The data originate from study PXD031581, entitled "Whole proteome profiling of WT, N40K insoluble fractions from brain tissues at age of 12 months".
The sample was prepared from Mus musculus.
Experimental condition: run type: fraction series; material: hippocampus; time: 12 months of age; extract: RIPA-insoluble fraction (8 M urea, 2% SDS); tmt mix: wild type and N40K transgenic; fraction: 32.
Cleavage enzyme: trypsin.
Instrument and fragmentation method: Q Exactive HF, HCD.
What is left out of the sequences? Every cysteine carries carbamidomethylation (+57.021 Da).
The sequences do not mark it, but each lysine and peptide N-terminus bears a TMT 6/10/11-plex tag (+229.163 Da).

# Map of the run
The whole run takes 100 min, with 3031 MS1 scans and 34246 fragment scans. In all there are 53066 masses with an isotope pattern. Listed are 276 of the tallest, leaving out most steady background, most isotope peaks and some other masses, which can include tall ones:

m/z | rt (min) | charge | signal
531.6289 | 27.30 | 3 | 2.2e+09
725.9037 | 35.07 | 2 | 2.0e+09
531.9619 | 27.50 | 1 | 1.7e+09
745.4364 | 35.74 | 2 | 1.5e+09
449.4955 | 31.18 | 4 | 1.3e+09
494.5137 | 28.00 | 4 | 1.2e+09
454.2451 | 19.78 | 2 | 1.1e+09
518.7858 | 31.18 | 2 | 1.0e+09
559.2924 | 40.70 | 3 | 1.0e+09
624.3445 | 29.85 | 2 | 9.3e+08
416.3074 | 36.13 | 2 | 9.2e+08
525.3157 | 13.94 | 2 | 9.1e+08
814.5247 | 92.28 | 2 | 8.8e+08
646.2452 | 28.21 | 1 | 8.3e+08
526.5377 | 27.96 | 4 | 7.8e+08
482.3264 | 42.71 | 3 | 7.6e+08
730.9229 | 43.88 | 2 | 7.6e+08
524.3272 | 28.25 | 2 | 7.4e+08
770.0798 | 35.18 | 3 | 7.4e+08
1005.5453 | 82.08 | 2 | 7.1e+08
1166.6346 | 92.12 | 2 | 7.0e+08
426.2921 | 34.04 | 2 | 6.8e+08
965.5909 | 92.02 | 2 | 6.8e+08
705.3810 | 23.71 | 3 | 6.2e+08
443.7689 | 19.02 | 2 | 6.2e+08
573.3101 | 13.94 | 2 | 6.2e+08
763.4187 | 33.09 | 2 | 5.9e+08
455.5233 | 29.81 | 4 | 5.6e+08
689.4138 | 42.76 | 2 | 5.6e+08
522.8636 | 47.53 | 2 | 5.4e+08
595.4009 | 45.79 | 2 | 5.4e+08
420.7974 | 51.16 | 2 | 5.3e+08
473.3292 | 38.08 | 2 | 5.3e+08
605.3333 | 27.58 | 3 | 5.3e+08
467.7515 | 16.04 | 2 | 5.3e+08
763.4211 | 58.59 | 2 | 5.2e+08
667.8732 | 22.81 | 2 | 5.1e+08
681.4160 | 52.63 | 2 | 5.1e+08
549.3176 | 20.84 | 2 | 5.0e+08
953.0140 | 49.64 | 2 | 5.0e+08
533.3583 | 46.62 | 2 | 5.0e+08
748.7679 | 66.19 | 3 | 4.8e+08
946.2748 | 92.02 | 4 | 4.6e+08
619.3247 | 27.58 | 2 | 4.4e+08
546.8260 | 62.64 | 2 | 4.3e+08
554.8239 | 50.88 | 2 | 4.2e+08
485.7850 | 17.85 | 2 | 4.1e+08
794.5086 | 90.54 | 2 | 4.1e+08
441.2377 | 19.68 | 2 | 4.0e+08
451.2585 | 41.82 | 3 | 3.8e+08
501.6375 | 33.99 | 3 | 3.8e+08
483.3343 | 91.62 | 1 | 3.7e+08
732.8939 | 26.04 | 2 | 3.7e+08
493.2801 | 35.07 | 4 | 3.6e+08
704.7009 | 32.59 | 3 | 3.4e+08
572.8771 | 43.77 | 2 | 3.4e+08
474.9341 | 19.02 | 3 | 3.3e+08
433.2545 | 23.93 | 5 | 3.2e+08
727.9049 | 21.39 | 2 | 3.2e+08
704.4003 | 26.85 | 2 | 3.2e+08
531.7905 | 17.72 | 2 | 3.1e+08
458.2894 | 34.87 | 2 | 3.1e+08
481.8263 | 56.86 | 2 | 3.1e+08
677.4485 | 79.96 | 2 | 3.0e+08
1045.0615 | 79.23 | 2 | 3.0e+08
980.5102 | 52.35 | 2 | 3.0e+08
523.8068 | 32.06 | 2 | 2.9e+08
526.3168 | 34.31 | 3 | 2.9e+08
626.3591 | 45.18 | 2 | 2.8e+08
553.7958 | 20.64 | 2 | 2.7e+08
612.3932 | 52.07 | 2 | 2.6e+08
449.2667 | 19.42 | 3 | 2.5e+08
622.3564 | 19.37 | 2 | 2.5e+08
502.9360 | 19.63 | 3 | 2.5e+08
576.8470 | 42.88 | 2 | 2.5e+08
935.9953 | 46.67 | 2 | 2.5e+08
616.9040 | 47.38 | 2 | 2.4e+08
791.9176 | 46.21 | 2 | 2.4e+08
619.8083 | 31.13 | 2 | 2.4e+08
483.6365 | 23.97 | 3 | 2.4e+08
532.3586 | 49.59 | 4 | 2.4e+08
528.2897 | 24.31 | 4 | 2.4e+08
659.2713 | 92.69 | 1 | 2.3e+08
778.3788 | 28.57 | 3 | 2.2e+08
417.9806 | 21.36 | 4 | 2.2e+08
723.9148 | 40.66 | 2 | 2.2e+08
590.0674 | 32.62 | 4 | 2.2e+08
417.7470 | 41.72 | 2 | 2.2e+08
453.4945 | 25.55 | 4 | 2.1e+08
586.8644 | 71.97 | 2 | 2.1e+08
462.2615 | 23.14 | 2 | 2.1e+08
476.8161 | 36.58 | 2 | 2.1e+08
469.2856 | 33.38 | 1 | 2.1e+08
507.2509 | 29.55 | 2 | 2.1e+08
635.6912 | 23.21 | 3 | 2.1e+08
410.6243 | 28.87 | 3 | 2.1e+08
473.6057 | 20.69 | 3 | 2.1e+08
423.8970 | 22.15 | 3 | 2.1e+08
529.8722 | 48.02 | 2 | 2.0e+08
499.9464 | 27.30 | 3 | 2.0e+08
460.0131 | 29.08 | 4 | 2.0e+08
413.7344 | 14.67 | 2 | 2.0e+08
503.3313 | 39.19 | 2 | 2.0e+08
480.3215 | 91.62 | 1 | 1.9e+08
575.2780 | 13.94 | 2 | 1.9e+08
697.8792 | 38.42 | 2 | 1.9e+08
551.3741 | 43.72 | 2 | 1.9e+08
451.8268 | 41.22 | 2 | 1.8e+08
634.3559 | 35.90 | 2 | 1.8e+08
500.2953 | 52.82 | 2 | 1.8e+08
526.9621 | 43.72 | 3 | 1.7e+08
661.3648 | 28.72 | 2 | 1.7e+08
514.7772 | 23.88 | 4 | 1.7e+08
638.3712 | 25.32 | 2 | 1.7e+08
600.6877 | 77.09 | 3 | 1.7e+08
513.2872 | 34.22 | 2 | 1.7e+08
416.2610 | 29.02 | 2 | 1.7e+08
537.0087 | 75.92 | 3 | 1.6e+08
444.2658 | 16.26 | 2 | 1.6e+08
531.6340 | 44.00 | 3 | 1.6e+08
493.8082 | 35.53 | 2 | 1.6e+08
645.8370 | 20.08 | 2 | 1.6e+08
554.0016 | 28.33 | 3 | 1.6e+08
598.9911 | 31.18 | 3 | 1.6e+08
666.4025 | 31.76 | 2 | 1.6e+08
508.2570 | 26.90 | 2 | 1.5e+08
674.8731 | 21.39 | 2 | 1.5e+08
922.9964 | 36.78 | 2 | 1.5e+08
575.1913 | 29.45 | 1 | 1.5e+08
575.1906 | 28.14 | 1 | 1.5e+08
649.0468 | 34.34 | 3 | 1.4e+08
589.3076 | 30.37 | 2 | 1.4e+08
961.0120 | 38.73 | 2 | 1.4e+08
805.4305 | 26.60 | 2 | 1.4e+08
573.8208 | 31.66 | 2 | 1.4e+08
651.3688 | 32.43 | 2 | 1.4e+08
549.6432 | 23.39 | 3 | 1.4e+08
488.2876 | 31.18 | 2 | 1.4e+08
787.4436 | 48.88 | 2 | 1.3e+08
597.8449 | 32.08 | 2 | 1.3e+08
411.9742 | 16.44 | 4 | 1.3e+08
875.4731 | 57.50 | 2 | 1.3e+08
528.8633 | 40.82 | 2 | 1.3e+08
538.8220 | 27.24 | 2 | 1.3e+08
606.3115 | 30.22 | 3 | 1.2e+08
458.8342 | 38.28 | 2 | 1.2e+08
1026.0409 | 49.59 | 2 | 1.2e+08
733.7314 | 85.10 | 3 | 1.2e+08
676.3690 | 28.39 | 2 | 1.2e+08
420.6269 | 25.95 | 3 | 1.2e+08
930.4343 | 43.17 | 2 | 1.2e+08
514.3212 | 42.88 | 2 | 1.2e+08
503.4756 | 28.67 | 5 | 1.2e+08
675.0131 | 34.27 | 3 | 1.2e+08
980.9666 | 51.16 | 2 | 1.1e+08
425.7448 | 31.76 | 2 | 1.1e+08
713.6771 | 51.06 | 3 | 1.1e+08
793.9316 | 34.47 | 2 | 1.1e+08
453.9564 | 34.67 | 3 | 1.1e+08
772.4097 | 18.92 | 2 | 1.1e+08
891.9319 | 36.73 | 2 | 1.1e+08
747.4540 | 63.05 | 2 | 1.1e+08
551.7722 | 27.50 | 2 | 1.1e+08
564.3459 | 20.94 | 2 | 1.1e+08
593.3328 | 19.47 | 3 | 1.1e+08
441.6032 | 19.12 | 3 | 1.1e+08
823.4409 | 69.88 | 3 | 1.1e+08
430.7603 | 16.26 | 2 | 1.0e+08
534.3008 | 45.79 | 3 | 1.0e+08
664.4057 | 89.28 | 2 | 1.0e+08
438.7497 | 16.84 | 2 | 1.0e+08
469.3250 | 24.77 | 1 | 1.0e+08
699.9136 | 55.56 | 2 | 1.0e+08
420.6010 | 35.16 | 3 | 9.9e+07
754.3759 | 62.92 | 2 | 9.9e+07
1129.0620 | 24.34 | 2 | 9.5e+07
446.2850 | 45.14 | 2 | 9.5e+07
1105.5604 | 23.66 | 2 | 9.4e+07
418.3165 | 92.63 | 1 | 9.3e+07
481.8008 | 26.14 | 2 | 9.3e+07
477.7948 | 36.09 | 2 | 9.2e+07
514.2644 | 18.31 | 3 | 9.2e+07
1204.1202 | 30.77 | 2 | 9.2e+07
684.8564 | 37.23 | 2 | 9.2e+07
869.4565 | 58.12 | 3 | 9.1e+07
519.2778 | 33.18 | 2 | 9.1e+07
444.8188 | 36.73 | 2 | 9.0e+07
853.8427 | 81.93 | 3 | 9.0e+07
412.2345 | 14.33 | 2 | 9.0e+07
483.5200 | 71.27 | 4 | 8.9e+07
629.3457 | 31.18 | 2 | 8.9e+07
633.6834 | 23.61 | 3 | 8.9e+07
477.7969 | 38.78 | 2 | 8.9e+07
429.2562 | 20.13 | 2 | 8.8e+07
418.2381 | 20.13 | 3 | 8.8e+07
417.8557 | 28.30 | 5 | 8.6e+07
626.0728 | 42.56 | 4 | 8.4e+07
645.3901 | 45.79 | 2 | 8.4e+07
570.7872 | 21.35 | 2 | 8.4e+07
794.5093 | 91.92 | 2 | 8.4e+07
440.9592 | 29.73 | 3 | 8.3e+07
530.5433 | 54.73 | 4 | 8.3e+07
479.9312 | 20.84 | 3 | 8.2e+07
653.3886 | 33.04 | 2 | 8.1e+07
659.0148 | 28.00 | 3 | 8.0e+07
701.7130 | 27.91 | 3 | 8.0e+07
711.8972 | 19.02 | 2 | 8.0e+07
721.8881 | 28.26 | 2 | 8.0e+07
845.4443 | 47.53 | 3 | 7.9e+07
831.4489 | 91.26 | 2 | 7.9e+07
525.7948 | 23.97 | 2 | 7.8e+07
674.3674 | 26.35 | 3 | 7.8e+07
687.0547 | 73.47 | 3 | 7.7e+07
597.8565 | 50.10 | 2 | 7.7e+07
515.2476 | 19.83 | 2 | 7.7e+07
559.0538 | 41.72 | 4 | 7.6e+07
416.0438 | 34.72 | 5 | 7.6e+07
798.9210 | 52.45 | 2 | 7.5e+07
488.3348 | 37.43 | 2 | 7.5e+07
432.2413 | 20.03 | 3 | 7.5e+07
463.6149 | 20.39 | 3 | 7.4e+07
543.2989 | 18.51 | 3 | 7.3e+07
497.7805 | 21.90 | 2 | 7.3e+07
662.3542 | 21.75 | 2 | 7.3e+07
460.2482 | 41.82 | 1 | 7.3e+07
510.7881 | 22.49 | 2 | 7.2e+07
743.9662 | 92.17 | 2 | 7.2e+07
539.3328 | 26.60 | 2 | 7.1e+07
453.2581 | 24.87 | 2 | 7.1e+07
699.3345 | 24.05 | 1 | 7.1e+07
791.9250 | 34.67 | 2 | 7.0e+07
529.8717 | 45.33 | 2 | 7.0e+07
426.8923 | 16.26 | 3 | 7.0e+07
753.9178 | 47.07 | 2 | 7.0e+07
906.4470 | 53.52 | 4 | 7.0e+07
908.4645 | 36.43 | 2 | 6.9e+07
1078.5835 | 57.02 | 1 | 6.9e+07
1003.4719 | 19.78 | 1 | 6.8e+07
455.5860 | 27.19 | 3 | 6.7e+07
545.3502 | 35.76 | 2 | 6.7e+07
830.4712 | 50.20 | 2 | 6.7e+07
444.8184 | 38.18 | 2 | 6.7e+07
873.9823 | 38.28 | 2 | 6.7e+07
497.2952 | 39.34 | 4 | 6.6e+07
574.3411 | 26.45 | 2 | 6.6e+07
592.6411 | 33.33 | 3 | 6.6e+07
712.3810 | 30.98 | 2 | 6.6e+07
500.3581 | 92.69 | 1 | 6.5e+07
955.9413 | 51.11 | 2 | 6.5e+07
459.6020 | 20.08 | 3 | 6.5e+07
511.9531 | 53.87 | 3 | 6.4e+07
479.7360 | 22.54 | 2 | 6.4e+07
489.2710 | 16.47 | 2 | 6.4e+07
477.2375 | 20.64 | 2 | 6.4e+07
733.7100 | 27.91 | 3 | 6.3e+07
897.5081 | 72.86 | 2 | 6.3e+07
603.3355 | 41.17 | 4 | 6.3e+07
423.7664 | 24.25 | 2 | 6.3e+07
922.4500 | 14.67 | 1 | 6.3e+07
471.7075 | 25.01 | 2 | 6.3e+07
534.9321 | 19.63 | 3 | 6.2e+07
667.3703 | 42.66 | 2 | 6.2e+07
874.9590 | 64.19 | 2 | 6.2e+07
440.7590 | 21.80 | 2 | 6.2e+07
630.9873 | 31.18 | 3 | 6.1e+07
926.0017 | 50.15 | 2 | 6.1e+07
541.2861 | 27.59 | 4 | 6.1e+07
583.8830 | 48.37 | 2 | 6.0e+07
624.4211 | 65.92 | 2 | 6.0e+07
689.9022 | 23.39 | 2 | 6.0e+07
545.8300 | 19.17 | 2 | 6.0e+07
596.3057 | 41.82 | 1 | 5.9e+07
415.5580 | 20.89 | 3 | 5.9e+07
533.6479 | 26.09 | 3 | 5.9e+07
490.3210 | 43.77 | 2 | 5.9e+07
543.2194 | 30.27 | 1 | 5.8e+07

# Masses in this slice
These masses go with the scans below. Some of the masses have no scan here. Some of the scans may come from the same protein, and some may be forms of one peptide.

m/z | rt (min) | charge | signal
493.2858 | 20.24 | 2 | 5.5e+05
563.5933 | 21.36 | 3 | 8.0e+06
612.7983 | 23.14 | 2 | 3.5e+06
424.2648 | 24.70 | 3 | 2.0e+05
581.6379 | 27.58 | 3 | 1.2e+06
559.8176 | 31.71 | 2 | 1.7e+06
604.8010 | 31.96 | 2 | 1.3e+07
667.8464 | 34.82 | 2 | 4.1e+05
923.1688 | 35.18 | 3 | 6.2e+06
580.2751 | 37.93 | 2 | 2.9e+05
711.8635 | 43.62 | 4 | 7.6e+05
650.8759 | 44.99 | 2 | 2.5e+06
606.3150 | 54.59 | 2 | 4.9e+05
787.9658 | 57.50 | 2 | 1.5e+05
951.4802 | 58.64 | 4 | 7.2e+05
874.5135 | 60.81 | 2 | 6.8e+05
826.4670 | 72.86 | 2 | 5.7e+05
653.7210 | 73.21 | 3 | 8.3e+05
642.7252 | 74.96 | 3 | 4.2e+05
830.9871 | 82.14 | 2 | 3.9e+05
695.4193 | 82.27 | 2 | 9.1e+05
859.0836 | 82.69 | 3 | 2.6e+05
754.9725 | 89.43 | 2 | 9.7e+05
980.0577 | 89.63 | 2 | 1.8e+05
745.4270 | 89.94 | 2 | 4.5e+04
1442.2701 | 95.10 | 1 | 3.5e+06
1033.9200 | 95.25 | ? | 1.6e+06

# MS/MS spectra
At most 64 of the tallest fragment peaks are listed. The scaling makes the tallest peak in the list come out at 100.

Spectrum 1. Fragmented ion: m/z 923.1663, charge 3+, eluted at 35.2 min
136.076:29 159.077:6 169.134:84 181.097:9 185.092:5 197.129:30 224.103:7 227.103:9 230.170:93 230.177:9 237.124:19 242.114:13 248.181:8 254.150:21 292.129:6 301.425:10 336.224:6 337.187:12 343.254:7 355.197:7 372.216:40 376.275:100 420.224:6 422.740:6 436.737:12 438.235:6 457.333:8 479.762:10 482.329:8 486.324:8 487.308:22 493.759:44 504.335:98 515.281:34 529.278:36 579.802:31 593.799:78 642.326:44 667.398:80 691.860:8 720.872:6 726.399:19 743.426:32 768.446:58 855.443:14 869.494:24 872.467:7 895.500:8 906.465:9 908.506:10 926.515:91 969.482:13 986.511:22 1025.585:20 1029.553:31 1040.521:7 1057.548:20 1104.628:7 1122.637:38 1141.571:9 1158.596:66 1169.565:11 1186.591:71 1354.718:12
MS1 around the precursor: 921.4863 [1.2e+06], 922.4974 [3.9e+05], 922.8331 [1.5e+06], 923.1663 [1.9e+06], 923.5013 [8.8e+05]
Ranked matches:
* FPPATENFLYHLAAAEQM(+15.99)LK selected as M+2 - toss-up
What each peak is: 376.275 = y1, 230.170 = cleaved tag, 1186.591 = b19-H2O(2+), 743.426 = b5, 136.076 = imm Y, 986.511 = b7, 969.482 = b7-NH3, 872.467 = b6

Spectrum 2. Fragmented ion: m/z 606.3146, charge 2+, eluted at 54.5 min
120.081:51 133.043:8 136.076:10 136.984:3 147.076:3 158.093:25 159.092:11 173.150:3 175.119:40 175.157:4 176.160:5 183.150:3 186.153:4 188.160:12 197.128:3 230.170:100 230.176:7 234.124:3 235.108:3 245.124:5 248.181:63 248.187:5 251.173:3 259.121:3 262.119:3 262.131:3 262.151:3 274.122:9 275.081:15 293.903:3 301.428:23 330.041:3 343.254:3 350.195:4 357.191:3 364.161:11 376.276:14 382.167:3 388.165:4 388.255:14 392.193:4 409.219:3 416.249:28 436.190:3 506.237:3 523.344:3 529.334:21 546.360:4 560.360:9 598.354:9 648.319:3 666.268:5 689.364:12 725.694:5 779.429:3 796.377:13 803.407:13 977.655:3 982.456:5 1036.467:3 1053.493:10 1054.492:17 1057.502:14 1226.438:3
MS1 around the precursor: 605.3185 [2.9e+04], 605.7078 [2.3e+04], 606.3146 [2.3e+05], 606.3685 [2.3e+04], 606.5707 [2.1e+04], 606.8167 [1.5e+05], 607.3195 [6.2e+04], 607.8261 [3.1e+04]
Ranked matches:
* WLCNFSR - near certain
What each peak is: 230.170 = cleaved tag, 120.081 = imm F, 175.119 = y1, 416.249 = b1, 158.093 = y1-NH3, 529.334 = b2, 388.255 = a1, 796.377 = y6, 803.407 = b4, 689.364 = b3, 159.092 = imm W, 133.043 = imm C(cam), 245.124 = y2-NH3, 666.268 = y5-NH3, 388.165 = int LCN, 392.193 = y3-NH3, 409.219 = y3, 262.131 = y4(2+), 506.237 = y4-NH3, 262.151 = y2

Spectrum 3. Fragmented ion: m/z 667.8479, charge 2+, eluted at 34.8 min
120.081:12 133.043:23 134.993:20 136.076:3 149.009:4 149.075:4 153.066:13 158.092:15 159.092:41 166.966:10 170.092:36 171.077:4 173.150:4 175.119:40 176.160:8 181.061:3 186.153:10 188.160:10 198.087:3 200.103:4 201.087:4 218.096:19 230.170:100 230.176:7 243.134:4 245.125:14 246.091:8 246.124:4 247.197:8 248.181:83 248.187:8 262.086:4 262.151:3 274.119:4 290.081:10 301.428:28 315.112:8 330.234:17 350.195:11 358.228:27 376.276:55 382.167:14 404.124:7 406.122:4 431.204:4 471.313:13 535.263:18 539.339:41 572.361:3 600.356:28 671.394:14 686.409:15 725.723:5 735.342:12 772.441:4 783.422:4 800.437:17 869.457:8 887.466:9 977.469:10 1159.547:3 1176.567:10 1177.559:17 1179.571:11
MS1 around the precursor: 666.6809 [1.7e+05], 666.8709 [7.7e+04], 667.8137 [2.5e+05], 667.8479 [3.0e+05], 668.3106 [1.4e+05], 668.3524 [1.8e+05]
Ranked matches:
* QLEAESWSR - near certain
What each peak is: 230.170 = cleaved tag, 159.092 = imm W, 175.119 = y1, 600.356 = b3, 358.228 = b1, 535.263 = y4, 330.234 = a1, 800.437 = b5, 158.092 = y1-NH3, 671.394 = b4, 245.125 = y2-NH3, 471.313 = b2, 735.342 = y6, 977.469 = y8, 887.466 = b6, 869.457 = b6-H2O, 772.441 = a5, 431.204 = y3-NH3, 262.151 = y2, 572.361 = a3

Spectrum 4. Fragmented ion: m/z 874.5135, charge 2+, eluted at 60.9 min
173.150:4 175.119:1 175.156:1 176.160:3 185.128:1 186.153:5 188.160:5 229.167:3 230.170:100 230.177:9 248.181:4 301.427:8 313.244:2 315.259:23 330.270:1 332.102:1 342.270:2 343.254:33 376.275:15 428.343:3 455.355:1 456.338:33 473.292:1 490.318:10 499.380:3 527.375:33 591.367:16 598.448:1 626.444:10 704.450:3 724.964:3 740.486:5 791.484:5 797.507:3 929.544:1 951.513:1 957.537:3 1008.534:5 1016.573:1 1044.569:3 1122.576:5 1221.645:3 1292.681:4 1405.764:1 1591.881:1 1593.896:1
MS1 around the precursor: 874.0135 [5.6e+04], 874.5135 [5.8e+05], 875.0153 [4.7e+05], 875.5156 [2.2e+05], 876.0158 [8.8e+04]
Ranked matches:
* ILAVNGCSITNK - near certain
What each peak is: 230.170 = cleaved tag, 343.254 = b1, 527.375 = b3, 456.338 = b2, 315.259 = a1, 591.367 = y3, 376.275 = y1, 490.318 = y2, 626.444 = b4, 1122.576 = y8, 740.486 = b5, 1008.534 = y7, 791.484 = y5, 1292.681 = y10, 428.343 = a2, 1221.645 = y9, 1044.569 = b8, 704.450 = y4, 957.537 = b7, 797.507 = b6, 499.380 = a3, 185.128 = int LA, 1405.764 = y11, 951.513 = y6, 929.544 = a7, 332.102 = int NGC, 473.292 = y2-NH3, 598.448 = a4, 1016.573 = a8

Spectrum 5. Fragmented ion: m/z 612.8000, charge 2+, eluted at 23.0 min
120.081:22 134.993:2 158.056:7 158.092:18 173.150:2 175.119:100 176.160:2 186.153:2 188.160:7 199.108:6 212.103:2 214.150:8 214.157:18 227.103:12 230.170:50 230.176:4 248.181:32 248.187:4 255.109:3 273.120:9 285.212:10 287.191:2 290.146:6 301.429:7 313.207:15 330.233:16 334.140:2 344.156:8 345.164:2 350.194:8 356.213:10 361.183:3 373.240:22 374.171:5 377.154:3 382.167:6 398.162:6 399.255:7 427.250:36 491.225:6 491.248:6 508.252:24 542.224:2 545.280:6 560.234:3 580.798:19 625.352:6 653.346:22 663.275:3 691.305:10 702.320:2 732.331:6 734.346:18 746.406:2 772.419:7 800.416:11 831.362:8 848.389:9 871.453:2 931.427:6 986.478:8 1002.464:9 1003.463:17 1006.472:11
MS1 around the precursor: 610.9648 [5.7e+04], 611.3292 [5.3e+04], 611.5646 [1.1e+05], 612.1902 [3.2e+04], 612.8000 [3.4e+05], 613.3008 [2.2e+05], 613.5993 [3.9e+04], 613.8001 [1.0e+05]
Ranked matches:
* M(+15.99)NPEFADR - near certain
What each peak is: 175.119 = y1, 230.170 = cleaved tag, 427.250 = b2-CH4SO, 508.252 = y4, 120.081 = imm F, 653.346 = b4-CH4SO, 580.798 = parent-CH4SO(2+), 158.092 = y1-NH3, 734.346 = y6, 800.416 = b5-CH4SO, 273.120 = y2-NH3, 848.389 = y7, 986.478 = b7-CH4SO, 344.156 = y3-NH3, 831.362 = y7-NH3, 491.248 = b2, 290.146 = y2, 491.225 = y4-NH3, 374.171 = int PEF, 361.183 = y3, 560.234 = int PEFAD, 334.140 = int FAD, 871.453 = b6-CH4SO

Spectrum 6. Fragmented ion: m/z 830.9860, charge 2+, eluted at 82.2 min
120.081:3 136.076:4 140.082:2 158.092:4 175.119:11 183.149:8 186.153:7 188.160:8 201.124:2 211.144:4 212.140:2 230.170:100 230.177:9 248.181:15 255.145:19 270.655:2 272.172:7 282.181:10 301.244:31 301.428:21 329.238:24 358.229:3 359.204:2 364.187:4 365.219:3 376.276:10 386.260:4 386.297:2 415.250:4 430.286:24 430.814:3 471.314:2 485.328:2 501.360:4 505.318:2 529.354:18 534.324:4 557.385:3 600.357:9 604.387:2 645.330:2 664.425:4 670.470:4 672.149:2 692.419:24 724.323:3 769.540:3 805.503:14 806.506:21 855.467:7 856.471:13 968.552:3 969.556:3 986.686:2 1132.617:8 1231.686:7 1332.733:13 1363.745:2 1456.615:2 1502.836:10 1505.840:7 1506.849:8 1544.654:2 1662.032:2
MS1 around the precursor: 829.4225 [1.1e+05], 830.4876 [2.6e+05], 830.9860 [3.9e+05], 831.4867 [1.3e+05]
Ranked matches:
* VTVYLPLATNSPR selected as M+1 - near certain
What each peak is: 230.170 = cleaved tag, 301.244 = a1, 430.286 = b2, 329.238 = b1, 692.419 = b4, 806.506 = b5 13C, 255.145 = y2-NH3, 529.354 = b3, 805.503 = b5, 856.471 = y8 13C, 175.119 = y1, 282.181 = int PLA, 272.172 = y2, 855.467 = y8, 158.092 = y1-NH3, 136.076 = imm Y, 501.360 = a3, 664.425 = a4, 364.187 = int TVY, 969.556 = y9 13C, 968.552 = y9, 359.204 = y3, 645.330 = y6

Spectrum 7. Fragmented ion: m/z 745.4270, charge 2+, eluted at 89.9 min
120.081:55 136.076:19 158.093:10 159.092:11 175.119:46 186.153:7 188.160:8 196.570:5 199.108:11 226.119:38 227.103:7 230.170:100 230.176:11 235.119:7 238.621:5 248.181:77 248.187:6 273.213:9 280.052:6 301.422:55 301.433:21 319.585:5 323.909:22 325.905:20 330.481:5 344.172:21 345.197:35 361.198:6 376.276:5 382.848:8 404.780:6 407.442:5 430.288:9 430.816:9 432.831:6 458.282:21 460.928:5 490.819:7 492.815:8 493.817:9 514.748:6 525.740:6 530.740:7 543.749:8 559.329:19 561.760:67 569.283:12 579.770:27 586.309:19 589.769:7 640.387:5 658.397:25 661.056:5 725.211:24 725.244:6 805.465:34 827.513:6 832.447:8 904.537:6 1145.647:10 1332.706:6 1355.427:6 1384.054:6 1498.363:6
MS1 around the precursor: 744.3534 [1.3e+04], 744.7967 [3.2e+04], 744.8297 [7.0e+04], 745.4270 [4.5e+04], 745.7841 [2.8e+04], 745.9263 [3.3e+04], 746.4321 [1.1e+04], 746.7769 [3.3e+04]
Ranked matches:
* DITVFVPQWR - near certain
What each peak is: 230.170 = cleaved tag, 120.081 = imm F, 175.119 = y1, 345.197 = b1, 805.465 = b5, 658.397 = b4, 458.282 = b2, 344.172 = y2-NH3, 586.309 = y4, 559.329 = b3, 569.283 = y4-NH3, 159.092 = imm W, 1145.647 = y9, 158.093 = y1-NH3, 430.288 = a2, 832.447 = y6, 904.537 = b6, 361.198 = y2, 640.387 = b4-H2O

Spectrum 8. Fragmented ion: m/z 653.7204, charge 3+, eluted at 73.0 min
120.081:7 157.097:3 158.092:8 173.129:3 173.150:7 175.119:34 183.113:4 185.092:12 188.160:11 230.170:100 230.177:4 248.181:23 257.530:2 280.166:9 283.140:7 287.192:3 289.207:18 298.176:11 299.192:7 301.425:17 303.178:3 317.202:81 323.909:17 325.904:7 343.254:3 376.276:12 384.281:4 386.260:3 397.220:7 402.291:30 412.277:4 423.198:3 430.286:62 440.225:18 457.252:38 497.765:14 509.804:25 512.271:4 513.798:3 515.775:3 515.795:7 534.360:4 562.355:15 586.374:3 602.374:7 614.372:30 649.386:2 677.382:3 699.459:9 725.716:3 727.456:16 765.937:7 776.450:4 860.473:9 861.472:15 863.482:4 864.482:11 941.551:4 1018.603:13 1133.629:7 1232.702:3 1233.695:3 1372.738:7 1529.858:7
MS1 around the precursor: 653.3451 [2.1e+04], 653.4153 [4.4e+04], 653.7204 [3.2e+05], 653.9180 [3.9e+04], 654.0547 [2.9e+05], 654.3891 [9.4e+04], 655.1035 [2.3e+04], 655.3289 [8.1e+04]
Ranked matches:
* SIPSLVDGFKPGQR - near certain
What each peak is: 230.170 = cleaved tag, 317.202 = b1, 430.286 = b2, 457.252 = y4, 175.119 = y1, 402.291 = a2, 614.372 = b4, 509.804 = y7(2+), 440.225 = y4-NH3, 289.207 = a1, 727.456 = b5, 562.355 = int GFK, 1018.603 = y7, 185.092 = int PS, 298.176 = int IPS, 280.166 = int IPS-H2O, 699.459 = a5, 158.092 = y1-NH3, 1529.858 = y12, 120.081 = imm F, 283.140 = int PGQ, 1133.629 = y8, 412.277 = b2-H2O, 941.551 = b7, 512.271 = int PSLVD, 677.382 = int DGFK, 157.097 = int PS-CO, 586.374 = a4, 303.178 = y2, 1233.695 = y9 13C, 1232.702 = y9

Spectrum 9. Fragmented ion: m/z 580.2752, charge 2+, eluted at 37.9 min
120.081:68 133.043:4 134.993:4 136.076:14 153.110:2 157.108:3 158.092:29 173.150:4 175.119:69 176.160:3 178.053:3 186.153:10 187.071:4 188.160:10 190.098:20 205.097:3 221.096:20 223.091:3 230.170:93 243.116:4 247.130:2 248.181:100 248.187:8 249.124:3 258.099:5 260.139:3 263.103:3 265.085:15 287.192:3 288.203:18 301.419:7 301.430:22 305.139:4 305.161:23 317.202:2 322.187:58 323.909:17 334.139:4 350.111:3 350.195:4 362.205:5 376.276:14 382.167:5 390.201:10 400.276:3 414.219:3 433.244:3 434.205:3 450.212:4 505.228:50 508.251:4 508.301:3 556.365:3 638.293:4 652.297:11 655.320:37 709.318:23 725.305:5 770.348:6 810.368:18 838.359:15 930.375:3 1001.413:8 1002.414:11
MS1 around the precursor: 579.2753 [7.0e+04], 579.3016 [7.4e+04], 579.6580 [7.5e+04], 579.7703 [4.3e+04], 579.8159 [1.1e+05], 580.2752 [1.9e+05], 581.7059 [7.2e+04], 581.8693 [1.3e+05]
Ranked matches:
* CDFGEFR - near certain
What each peak is: 230.170 = cleaved tag, 175.119 = y1, 120.081 = imm F, 322.187 = y2, 505.228 = b2, 655.320 = y5, 158.092 = y1-NH3, 305.161 = y2-NH3, 709.318 = b4, 810.368 = a5, 838.359 = b5, 652.297 = b3, 390.201 = b1, 770.348 = y6, 362.205 = a1, 133.043 = imm C(cam), 334.139 = int FGE, 508.251 = y4, 638.293 = y5-NH3, 187.071 = int GE, 157.108 = y1-H2O, 263.103 = int DF, 205.097 = int FG, 434.205 = y3-NH3

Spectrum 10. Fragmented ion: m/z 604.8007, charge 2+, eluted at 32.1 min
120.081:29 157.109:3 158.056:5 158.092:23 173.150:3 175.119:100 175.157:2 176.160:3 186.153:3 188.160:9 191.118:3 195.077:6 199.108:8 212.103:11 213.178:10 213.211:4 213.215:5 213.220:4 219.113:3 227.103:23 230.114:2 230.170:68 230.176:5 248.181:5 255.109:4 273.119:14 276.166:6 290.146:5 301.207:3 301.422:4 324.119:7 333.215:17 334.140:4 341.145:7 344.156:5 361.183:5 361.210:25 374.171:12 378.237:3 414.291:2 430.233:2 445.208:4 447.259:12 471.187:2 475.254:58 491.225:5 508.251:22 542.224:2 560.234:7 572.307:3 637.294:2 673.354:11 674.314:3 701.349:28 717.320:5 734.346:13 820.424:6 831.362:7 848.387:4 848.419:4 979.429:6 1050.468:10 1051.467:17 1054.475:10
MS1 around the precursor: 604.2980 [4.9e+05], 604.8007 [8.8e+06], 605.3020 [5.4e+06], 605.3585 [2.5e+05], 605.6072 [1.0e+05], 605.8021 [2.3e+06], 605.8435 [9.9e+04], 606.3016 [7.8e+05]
Relative to scan 5, the neutral mass is about 16.00 Da lighter. The peaks in common include that scan's y1, y2, y3, y4, y6 and y7. Shifted by that mass: that scan's b2 to 475.254.
Ranked matches:
* MNPEFADR - near certain
What each peak is: 175.119 = y1, 230.170 = cleaved tag, 475.254 = b2, 120.081 = imm F, 701.349 = b4, 361.210 = b1, 227.103 = int PE, 158.092 = y1-NH3, 508.251 = y4, 333.215 = a1, 273.119 = y2-NH3, 734.346 = y6, 447.259 = a2, 374.171 = int PEF, 212.103 = int NP, 673.354 = a4, 199.108 = int PE-CO, 831.362 = y7-NH3, 560.234 = int PEFAD, 341.145 = int NPE, 820.424 = a5, 491.225 = y4-NH3, 717.320 = y6-NH3, 361.183 = y3, 290.146 = y2, 344.156 = y3-NH3, 848.387 = y7, 334.140 = int FAD, 848.419 = b5, 445.208 = int PEFA, 219.113 = int FA, 572.307 = b3, 191.118 = int FA-CO, 157.109 = y1-H2O, 637.294 = y5

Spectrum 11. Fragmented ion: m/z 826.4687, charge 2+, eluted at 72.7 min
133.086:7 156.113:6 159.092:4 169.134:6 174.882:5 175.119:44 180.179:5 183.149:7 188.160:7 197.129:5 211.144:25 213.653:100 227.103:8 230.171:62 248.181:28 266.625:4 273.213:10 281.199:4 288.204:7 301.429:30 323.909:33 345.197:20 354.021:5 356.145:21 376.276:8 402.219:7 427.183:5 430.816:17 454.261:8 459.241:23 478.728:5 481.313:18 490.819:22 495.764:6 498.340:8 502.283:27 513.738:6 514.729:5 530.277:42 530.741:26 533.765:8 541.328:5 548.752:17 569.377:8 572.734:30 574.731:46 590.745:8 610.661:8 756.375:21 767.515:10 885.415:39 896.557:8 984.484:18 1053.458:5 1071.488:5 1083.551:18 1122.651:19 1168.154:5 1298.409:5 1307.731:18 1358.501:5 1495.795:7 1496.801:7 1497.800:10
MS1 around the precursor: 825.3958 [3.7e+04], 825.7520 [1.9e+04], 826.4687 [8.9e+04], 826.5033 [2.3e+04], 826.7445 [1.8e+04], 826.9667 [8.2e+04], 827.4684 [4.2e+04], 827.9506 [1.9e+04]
Ranked matches:
* DGGAPEEVVAPLLR - near certain
What each peak is: 230.171 = cleaved tag, 175.119 = y1, 530.277 = b4, 885.415 = b7, 502.283 = a4, 459.241 = b3, 756.375 = b6, 356.145 = int PEE, 345.197 = b1, 1122.651 = y10, 984.484 = b8, 1307.731 = y13, 481.313 = y4-NH3, 1083.551 = b9, 767.515 = y7, 498.340 = y4, 896.557 = y8, 569.377 = y5, 402.219 = b2, 288.204 = y2, 427.183 = int APEE

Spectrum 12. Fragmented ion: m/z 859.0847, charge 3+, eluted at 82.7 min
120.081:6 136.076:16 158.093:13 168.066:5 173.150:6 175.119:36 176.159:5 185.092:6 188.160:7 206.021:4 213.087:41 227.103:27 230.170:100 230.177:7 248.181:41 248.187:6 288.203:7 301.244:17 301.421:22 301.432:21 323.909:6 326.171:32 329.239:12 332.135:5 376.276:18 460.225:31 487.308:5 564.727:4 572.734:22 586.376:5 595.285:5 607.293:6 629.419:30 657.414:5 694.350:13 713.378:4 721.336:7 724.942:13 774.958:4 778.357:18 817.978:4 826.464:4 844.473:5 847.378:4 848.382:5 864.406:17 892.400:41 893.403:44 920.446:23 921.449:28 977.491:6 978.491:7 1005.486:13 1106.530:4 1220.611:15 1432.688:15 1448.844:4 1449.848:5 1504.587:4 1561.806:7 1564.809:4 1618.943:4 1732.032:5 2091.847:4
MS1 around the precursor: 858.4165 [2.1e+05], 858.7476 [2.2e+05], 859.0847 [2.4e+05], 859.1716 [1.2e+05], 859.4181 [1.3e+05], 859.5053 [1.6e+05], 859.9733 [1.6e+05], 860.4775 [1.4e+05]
Ranked matches:
* DDFNGNLHPDLWPEVYGAER selected as M+2 - near certain
What each peak is: 230.170 = cleaved tag, 893.403 = b6 13C, 892.400 = b6, 175.119 = y1, 326.171 = int PDL, 460.225 = b2, 921.449 = y8 13C, 920.446 = y8, 778.357 = b5, 864.406 = a6, 136.076 = imm Y, 158.093 = y1-NH3, 694.350 = y6, 1005.486 = b7, 978.491 = a7 13C, 721.336 = b4, 977.491 = a7, 120.081 = imm F, 607.293 = b3, 595.285 = y5, 1106.530 = y9

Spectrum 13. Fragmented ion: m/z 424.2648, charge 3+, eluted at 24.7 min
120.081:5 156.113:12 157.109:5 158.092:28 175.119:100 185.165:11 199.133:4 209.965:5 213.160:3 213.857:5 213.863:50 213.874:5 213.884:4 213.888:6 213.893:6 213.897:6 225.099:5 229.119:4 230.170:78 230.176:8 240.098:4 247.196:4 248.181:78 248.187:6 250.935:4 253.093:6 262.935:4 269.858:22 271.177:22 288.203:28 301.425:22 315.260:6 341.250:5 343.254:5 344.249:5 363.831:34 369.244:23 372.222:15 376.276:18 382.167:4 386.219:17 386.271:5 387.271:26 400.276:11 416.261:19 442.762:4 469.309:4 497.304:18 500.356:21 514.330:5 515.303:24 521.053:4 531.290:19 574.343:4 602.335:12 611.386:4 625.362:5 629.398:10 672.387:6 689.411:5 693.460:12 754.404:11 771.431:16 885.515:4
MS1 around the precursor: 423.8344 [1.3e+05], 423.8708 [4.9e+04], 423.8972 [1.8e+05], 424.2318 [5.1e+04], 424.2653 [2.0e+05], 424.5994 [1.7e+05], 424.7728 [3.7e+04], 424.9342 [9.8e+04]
Ranked matches:
* RQQEIVLR - near certain
What each peak is: 175.119 = y1, 230.170 = cleaved tag, 158.092 = y1-NH3, 288.203 = y2, 387.271 = y3, 271.177 = y2-NH3, 500.356 = y4, 497.304 = b2-NH3, 386.219 = b4(2+), 771.431 = b4, 754.404 = b4-NH3, 629.398 = y5, 157.109 = y1-H2O, 625.362 = b3-NH3, 386.271 = b1, 514.330 = b2, 442.762 = b5(2+), 611.386 = y5-H2O, 885.515 = y7

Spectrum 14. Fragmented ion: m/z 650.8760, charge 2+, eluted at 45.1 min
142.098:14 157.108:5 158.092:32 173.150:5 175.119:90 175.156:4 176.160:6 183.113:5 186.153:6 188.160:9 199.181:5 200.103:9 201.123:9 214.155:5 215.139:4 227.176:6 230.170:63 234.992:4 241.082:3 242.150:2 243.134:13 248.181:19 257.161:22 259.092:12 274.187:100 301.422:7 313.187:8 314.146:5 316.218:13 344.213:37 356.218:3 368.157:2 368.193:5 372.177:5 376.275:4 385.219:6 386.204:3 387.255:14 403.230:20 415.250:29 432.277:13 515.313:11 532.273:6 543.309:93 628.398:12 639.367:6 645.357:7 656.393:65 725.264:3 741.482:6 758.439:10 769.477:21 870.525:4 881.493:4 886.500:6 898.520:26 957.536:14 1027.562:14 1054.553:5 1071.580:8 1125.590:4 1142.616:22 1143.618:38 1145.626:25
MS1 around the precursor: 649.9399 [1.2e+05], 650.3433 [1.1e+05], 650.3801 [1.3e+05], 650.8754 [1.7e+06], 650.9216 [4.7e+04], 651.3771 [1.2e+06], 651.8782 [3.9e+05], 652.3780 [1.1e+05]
Ranked matches:
* NAQLLEEVR - near certain
What each peak is: 274.187 = y2, 543.309 = b3, 175.119 = y1, 656.393 = b4, 230.170 = cleaved tag, 344.213 = b1, 158.092 = y1-NH3, 415.250 = b2, 898.520 = b6, 257.161 = y2-NH3, 769.477 = b5, 403.230 = y3, 1027.562 = b7, 957.536 = y8, 387.255 = a2, 243.134 = int LE, 316.218 = a1, 259.092 = int EE, 628.398 = a4, 515.313 = a3, 758.439 = y6, 200.103 = int AQ, 313.187 = int AQL, 645.357 = y5, 639.367 = b4-NH3, 385.219 = y3-H2O, 227.176 = int LL, 741.482 = a5, 886.500 = y7, 532.273 = y4, 199.181 = int LL-CO, 372.177 = int LEE, 214.155 = int QL-CO, 157.108 = y1-H2O, 881.493 = b6-NH3, 870.525 = a6, 215.139 = int LE-CO, 241.082 = int EE-H2O, 356.218 = int LLE, 386.204 = y3-NH3, 242.150 = int QL

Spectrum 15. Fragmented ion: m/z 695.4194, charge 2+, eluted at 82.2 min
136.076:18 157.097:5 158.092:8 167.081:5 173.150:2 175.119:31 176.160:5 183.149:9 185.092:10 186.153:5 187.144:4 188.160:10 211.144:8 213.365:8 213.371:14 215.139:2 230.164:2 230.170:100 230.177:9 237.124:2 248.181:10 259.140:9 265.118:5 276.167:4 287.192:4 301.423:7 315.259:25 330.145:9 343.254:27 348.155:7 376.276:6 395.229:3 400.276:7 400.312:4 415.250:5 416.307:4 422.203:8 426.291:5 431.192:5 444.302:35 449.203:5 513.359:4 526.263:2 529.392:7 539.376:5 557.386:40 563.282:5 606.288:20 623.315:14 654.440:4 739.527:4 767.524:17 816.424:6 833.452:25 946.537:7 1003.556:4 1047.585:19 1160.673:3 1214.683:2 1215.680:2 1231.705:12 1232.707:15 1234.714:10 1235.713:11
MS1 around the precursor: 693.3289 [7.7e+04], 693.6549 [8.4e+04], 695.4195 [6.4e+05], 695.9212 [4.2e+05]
Ranked matches:
* ITLPLPSYTR - near certain
What each peak is: 230.170 = cleaved tag, 557.386 = b3, 444.302 = b2, 175.119 = y1, 343.254 = b1, 833.452 = y7, 315.259 = a1, 606.288 = y5-NH3, 1047.585 = y9, 136.076 = imm Y, 767.524 = b5, 623.315 = y5, 185.092 = int PS, 183.149 = int LP-CO, 330.145 = int PSY-H2O, 259.140 = y2-NH3, 158.092 = y1-NH3, 422.203 = y3-NH3, 211.144 = int LP, 946.537 = y8, 529.392 = a3, 348.155 = int PSY, 816.424 = y7-NH3, 167.081 = int PS-H2O, 449.203 = int PSYT, 539.376 = b3-H2O, 265.118 = int YT, 426.291 = b2-H2O, 157.097 = int PS-CO, 654.440 = b4, 416.307 = a2, 739.527 = a5, 187.144 = int TL-CO, 276.167 = y2, 395.229 = int PLPS, 237.124 = int YT-CO, 215.139 = int TL, 526.263 = y4

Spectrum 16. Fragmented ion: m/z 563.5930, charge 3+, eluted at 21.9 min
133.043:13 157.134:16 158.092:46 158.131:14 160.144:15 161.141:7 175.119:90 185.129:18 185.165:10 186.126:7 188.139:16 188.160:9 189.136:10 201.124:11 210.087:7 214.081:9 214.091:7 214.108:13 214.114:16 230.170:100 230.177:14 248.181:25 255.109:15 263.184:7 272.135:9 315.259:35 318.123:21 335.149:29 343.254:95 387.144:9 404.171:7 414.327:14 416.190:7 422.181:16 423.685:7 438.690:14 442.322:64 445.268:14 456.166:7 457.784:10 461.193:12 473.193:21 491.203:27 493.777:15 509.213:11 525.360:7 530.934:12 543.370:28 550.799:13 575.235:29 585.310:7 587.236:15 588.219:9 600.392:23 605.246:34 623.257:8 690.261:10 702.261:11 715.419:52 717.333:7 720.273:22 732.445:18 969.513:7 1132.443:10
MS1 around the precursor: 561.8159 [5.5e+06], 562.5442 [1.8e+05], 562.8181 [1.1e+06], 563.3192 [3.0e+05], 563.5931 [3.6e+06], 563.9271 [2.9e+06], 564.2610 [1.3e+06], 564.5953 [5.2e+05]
Ranked matches: no peptide assigned

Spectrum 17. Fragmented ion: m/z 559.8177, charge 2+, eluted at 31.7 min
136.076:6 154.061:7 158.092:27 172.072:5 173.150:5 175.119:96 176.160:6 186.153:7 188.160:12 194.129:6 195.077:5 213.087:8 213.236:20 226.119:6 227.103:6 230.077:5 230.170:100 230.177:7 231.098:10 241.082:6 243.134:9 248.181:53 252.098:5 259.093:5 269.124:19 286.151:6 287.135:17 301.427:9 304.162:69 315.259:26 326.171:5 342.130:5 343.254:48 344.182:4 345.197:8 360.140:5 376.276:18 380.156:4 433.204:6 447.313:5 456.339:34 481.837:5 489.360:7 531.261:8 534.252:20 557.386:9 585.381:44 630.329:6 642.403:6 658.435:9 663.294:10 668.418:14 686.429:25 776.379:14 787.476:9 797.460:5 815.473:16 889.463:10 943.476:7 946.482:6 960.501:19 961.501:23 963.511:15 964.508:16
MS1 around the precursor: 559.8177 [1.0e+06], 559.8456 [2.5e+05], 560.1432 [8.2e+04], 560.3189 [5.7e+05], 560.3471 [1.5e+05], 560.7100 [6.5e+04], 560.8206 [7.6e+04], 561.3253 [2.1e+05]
Ranked matches:
* LLETEER - very likely
What each peak is: 230.170 = cleaved tag, 175.119 = y1, 304.162 = y2, 343.254 = b1, 585.381 = b3, 456.339 = b2, 158.092 = y1-NH3, 315.259 = a1, 686.429 = b4, 534.252 = y4, 287.135 = y2-NH3, 815.473 = b5, 776.379 = y6, 668.418 = b4-H2O, 231.098 = int ET, 663.294 = y5, 658.435 = a4, 557.386 = a3, 787.476 = a5, 243.134 = int LE, 213.087 = int ET-H2O, 286.151 = y2-H2O, 433.204 = y3, 241.082 = int EE-H2O, 259.093 = int EE, 342.130 = int ETE-H2O, 360.140 = int ETE, 326.171 = int LET-H2O, 797.460 = b5-H2O, 344.182 = int LET

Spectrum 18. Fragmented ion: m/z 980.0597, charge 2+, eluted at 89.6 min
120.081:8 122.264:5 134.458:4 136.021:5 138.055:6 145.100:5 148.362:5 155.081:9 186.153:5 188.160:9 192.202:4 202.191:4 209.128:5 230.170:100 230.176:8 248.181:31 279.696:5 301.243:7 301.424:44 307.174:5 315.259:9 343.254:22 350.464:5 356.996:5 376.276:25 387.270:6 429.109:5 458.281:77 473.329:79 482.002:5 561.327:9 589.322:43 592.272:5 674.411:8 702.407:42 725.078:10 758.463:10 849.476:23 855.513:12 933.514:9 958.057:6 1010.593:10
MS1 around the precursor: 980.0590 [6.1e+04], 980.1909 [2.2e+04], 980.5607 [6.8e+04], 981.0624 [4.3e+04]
Ranked matches:
* IDMIFTPGPPSTPK - near certain
What each peak is: 230.170 = cleaved tag, 473.329 = y2, 458.281 = b2, 589.322 = b3, 702.407 = b4, 376.276 = y1, 849.476 = b5, 343.254 = b1, 855.513 = y6, 758.463 = y5, 315.259 = a1, 155.081 = int PG, 561.327 = a3, 120.081 = imm F, 674.411 = a4

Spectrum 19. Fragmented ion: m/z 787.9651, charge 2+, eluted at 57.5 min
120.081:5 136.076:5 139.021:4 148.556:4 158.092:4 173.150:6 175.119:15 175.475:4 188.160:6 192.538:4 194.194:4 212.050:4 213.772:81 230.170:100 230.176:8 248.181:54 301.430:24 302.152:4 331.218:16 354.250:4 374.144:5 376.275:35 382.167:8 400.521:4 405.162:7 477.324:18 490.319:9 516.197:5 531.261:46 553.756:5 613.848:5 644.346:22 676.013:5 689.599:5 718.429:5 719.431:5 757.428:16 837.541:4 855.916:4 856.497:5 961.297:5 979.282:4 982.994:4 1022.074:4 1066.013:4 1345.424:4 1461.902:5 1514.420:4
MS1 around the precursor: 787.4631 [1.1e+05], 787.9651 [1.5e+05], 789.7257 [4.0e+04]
Ranked matches:
* EGDLIVEVNK selected as M+1 - near certain
What each peak is: 230.170 = cleaved tag, 531.261 = b3, 376.275 = y1, 644.346 = b4, 757.428 = b5, 331.218 = a1, 490.319 = y2, 856.497 = b6, 719.431 = y4 13C, 718.429 = y4

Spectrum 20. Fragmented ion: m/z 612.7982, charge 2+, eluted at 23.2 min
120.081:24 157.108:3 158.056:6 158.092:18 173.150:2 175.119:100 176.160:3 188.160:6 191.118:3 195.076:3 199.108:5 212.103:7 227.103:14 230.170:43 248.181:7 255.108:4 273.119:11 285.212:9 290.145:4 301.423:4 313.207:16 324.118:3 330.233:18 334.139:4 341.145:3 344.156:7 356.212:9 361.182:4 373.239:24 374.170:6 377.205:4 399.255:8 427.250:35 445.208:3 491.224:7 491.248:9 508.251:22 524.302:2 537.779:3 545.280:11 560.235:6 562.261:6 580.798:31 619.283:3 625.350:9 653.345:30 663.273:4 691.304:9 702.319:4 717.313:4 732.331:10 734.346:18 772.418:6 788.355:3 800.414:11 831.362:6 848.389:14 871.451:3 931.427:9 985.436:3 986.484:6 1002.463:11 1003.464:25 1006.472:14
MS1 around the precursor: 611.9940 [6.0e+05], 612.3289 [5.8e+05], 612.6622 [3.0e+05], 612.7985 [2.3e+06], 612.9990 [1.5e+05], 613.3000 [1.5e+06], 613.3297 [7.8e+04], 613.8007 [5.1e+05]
The same precursor as scan 5 and at about the same time. Shared peaks include that scan's b2, y1, y2, y3, y4, y6 and y7.
Ranked matches:
* M(+15.99)NPEFADR - near certain
What each peak is: 175.119 = y1, 230.170 = cleaved tag, 427.250 = b2-CH4SO, 580.798 = parent-CH4SO(2+), 653.345 = b4-CH4SO, 120.081 = imm F, 508.251 = y4, 158.092 = y1-NH3, 734.346 = y6, 848.389 = y7, 273.119 = y2-NH3, 800.414 = b5-CH4SO, 491.248 = b2, 344.156 = y3-NH3, 491.224 = y4-NH3, 374.170 = int PEF, 831.362 = y7-NH3, 560.235 = int PEFAD, 361.182 = y3, 717.313 = y6-NH3, 377.205 = b1, 334.139 = int FAD, 290.145 = y2, 871.451 = b6-CH4SO, 341.145 = int NPE, 157.108 = y1-H2O, 445.208 = int PEFA, 619.283 = y5-H2O, 524.302 = b3-CH4SO

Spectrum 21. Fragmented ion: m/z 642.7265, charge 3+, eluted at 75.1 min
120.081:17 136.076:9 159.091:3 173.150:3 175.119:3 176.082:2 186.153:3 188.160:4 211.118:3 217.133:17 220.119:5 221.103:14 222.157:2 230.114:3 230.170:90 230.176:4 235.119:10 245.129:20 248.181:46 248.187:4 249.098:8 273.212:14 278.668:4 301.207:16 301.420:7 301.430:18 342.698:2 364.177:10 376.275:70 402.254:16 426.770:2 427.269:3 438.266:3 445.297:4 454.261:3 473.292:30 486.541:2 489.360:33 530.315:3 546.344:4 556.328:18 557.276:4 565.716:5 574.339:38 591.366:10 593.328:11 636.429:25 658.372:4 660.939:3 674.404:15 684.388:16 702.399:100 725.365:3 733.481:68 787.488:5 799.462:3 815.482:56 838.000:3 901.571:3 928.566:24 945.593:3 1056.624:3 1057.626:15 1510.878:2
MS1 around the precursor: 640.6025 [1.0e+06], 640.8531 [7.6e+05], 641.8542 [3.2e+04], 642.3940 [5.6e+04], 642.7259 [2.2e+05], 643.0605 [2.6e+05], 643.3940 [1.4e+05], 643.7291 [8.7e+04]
Ranked matches:
* ATATQLLQHPFIK - near certain
What each peak is: 702.399 = b5, 230.170 = cleaved tag, 376.275 = y1, 733.481 = y4, 815.482 = b6, 574.339 = b4, 489.360 = y2, 473.292 = b3, 636.429 = y3, 928.566 = b7, 245.129 = int PF, 556.328 = b4-H2O, 217.133 = int PF-CO, 120.081 = imm F, 301.207 = b1, 684.388 = b5-H2O, 402.254 = b2, 674.404 = a5, 273.212 = a1, 235.119 = int HP, 787.488 = a6, 445.297 = a3, 546.344 = a4, 1056.624 = b8, 230.114 = int TQ

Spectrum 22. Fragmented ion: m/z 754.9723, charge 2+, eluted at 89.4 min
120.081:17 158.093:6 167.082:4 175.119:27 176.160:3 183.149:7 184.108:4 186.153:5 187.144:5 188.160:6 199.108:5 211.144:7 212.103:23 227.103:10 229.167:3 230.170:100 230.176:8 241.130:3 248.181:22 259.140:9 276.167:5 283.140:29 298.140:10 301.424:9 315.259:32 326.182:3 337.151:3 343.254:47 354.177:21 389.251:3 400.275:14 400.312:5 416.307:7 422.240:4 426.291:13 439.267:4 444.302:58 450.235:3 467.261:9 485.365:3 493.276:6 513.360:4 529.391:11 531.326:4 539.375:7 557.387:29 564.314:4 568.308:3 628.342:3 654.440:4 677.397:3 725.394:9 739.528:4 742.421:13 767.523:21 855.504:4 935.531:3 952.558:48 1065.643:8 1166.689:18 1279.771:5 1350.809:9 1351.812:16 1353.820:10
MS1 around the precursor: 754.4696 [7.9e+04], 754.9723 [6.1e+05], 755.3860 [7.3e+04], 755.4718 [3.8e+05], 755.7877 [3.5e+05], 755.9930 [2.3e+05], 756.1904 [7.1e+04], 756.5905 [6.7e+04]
Ranked matches:
* ITIPLPNAALTR - near certain
What each peak is: 230.170 = cleaved tag, 444.302 = b2, 952.558 = y9, 343.254 = b1, 315.259 = a1, 283.140 = int PNA, 557.387 = b3, 175.119 = y1, 212.103 = int PN, 767.523 = b5, 354.177 = int PNAA, 1166.689 = y11, 426.291 = b2-H2O, 742.421 = y7, 529.391 = a3, 725.394 = y7-NH3, 467.261 = int PNAAL, 259.140 = y2-NH3, 1065.643 = y10, 416.307 = a2, 183.149 = int IP-CO, 211.144 = int IP, 539.375 = b3-H2O, 158.093 = y1-NH3, 493.276 = int PLPNA, 276.167 = y2, 531.326 = y5, 564.314 = int PLPNAA, 184.108 = int PN-CO, 654.440 = b4, 739.528 = a5, 855.504 = y8, 422.240 = int PLPN, 628.342 = y6-NH3, 935.531 = y9-NH3, 389.251 = y3, 568.308 = int PNAALT

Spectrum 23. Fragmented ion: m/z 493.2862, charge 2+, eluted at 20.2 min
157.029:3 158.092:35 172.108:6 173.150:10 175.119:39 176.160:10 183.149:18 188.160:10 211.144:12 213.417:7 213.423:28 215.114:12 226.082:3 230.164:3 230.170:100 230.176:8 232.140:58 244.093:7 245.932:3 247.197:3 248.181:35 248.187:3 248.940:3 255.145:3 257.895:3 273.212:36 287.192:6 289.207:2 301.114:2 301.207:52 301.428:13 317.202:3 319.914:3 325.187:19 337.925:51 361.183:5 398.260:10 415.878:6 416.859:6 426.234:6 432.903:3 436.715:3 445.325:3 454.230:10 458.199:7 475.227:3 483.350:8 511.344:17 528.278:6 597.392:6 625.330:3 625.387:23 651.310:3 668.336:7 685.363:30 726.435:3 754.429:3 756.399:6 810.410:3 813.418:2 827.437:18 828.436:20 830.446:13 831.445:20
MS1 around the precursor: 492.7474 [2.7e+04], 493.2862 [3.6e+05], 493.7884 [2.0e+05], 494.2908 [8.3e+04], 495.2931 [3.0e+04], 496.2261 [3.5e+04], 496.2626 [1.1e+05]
Ranked matches:
* APLNEGR - near certain
What each peak is: 230.170 = cleaved tag, 232.140 = y2, 301.207 = b1, 175.119 = y1, 273.212 = a1, 158.092 = y1-NH3, 685.363 = y6, 625.387 = b4, 325.187 = int PLN, 511.344 = b3, 215.114 = y2-NH3, 454.230 = int PLNE, 398.260 = b2, 483.350 = a3, 668.336 = y6-NH3, 458.199 = y4-NH3, 597.392 = a4, 361.183 = y3, 726.435 = a5, 754.429 = b5, 475.227 = y4, 301.114 = int NEG

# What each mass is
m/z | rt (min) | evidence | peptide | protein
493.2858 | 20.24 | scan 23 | APLNEGR | Khnyn
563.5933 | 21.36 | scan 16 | unlabelled | -
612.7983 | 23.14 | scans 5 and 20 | M(+15.99)NPEFADR | Erc2
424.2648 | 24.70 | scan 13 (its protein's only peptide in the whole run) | RQQEIVLR | Kif21b (rests on one peptide)
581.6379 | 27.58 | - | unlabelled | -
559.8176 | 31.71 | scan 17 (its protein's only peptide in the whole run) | LLETEER | Celsr2 (or a close relative) (rests on one peptide)
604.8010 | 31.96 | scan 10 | MNPEFADR | Erc2
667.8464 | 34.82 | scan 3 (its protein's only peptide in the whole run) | QLEAESWSR | Akap13 (rests on one peptide)
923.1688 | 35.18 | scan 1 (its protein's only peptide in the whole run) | FPPATENFLYHLAAAEQM(+15.99)LK selected as M+2 (uncertain) | Dennd10, if the peptide is right (rests on one peptide)
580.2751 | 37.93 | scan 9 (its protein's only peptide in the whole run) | CDFGEFR | Dgke (rests on one peptide)
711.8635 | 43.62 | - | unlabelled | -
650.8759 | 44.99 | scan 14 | NAQLLEEVR | Erc2
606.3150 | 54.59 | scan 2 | WLCNFSR | Mtcl2
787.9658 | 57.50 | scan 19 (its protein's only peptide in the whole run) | EGDLIVEVNK selected as M+1 | Magi1 (rests on one peptide)
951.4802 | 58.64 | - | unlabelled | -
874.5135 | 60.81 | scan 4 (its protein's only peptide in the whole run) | ILAVNGCSITNK | Magi1 (rests on one peptide)
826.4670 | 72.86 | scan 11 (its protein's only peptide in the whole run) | DGGAPEEVVAPLLR | Tpgs1 (rests on one peptide)
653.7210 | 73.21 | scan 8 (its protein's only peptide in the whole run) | SIPSLVDGFKPGQR | Top2b (rests on one peptide)
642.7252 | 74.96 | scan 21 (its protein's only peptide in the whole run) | ATATQLLQHPFIK | Stk3 (rests on one peptide)
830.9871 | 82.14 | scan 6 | VTVYLPLATNSPR selected as M+1 | Reln
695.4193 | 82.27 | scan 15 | ITLPLPSYTR | Reln
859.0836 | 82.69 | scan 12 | DDFNGNLHPDLWPEVYGAER selected as M+2 | Reln
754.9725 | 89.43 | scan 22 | ITIPLPNAALTR | Reln
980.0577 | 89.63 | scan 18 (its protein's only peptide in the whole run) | IDMIFTPGPPSTPK | Kcnq3 (rests on one peptide)
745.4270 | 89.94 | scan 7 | DITVFVPQWR | Khnyn
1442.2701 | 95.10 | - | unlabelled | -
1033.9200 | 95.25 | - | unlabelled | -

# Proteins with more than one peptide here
- Scans 4 and 19: 2 peptides of Membrane-associated guanylate kinase, WW and PDZ domain-containing protein 1 (Magi1, Q6RHR9). These scans cover residues 674-683 and 1039-1050 of its 1471 residues.
- Scans 5, 10, 14 and 20: 2 peptides of ERC protein 2 (Erc2, Q6PH08). These scans cover residues 697-704 and 779-787 of its 957 residues.
- Scans 6, 12, 15 and 22: 4 peptides of Reelin (Reln, Q60841). These scans cover residues 636-647, 1729-1741, 1807-1826 and 2442-2451 of its 3461 residues.
- Scans 7 and 23: 2 peptides of Protein KHNYN (Khnyn, Q80U38). These scans cover residues 222-228 and 469-478 of its 671 residues.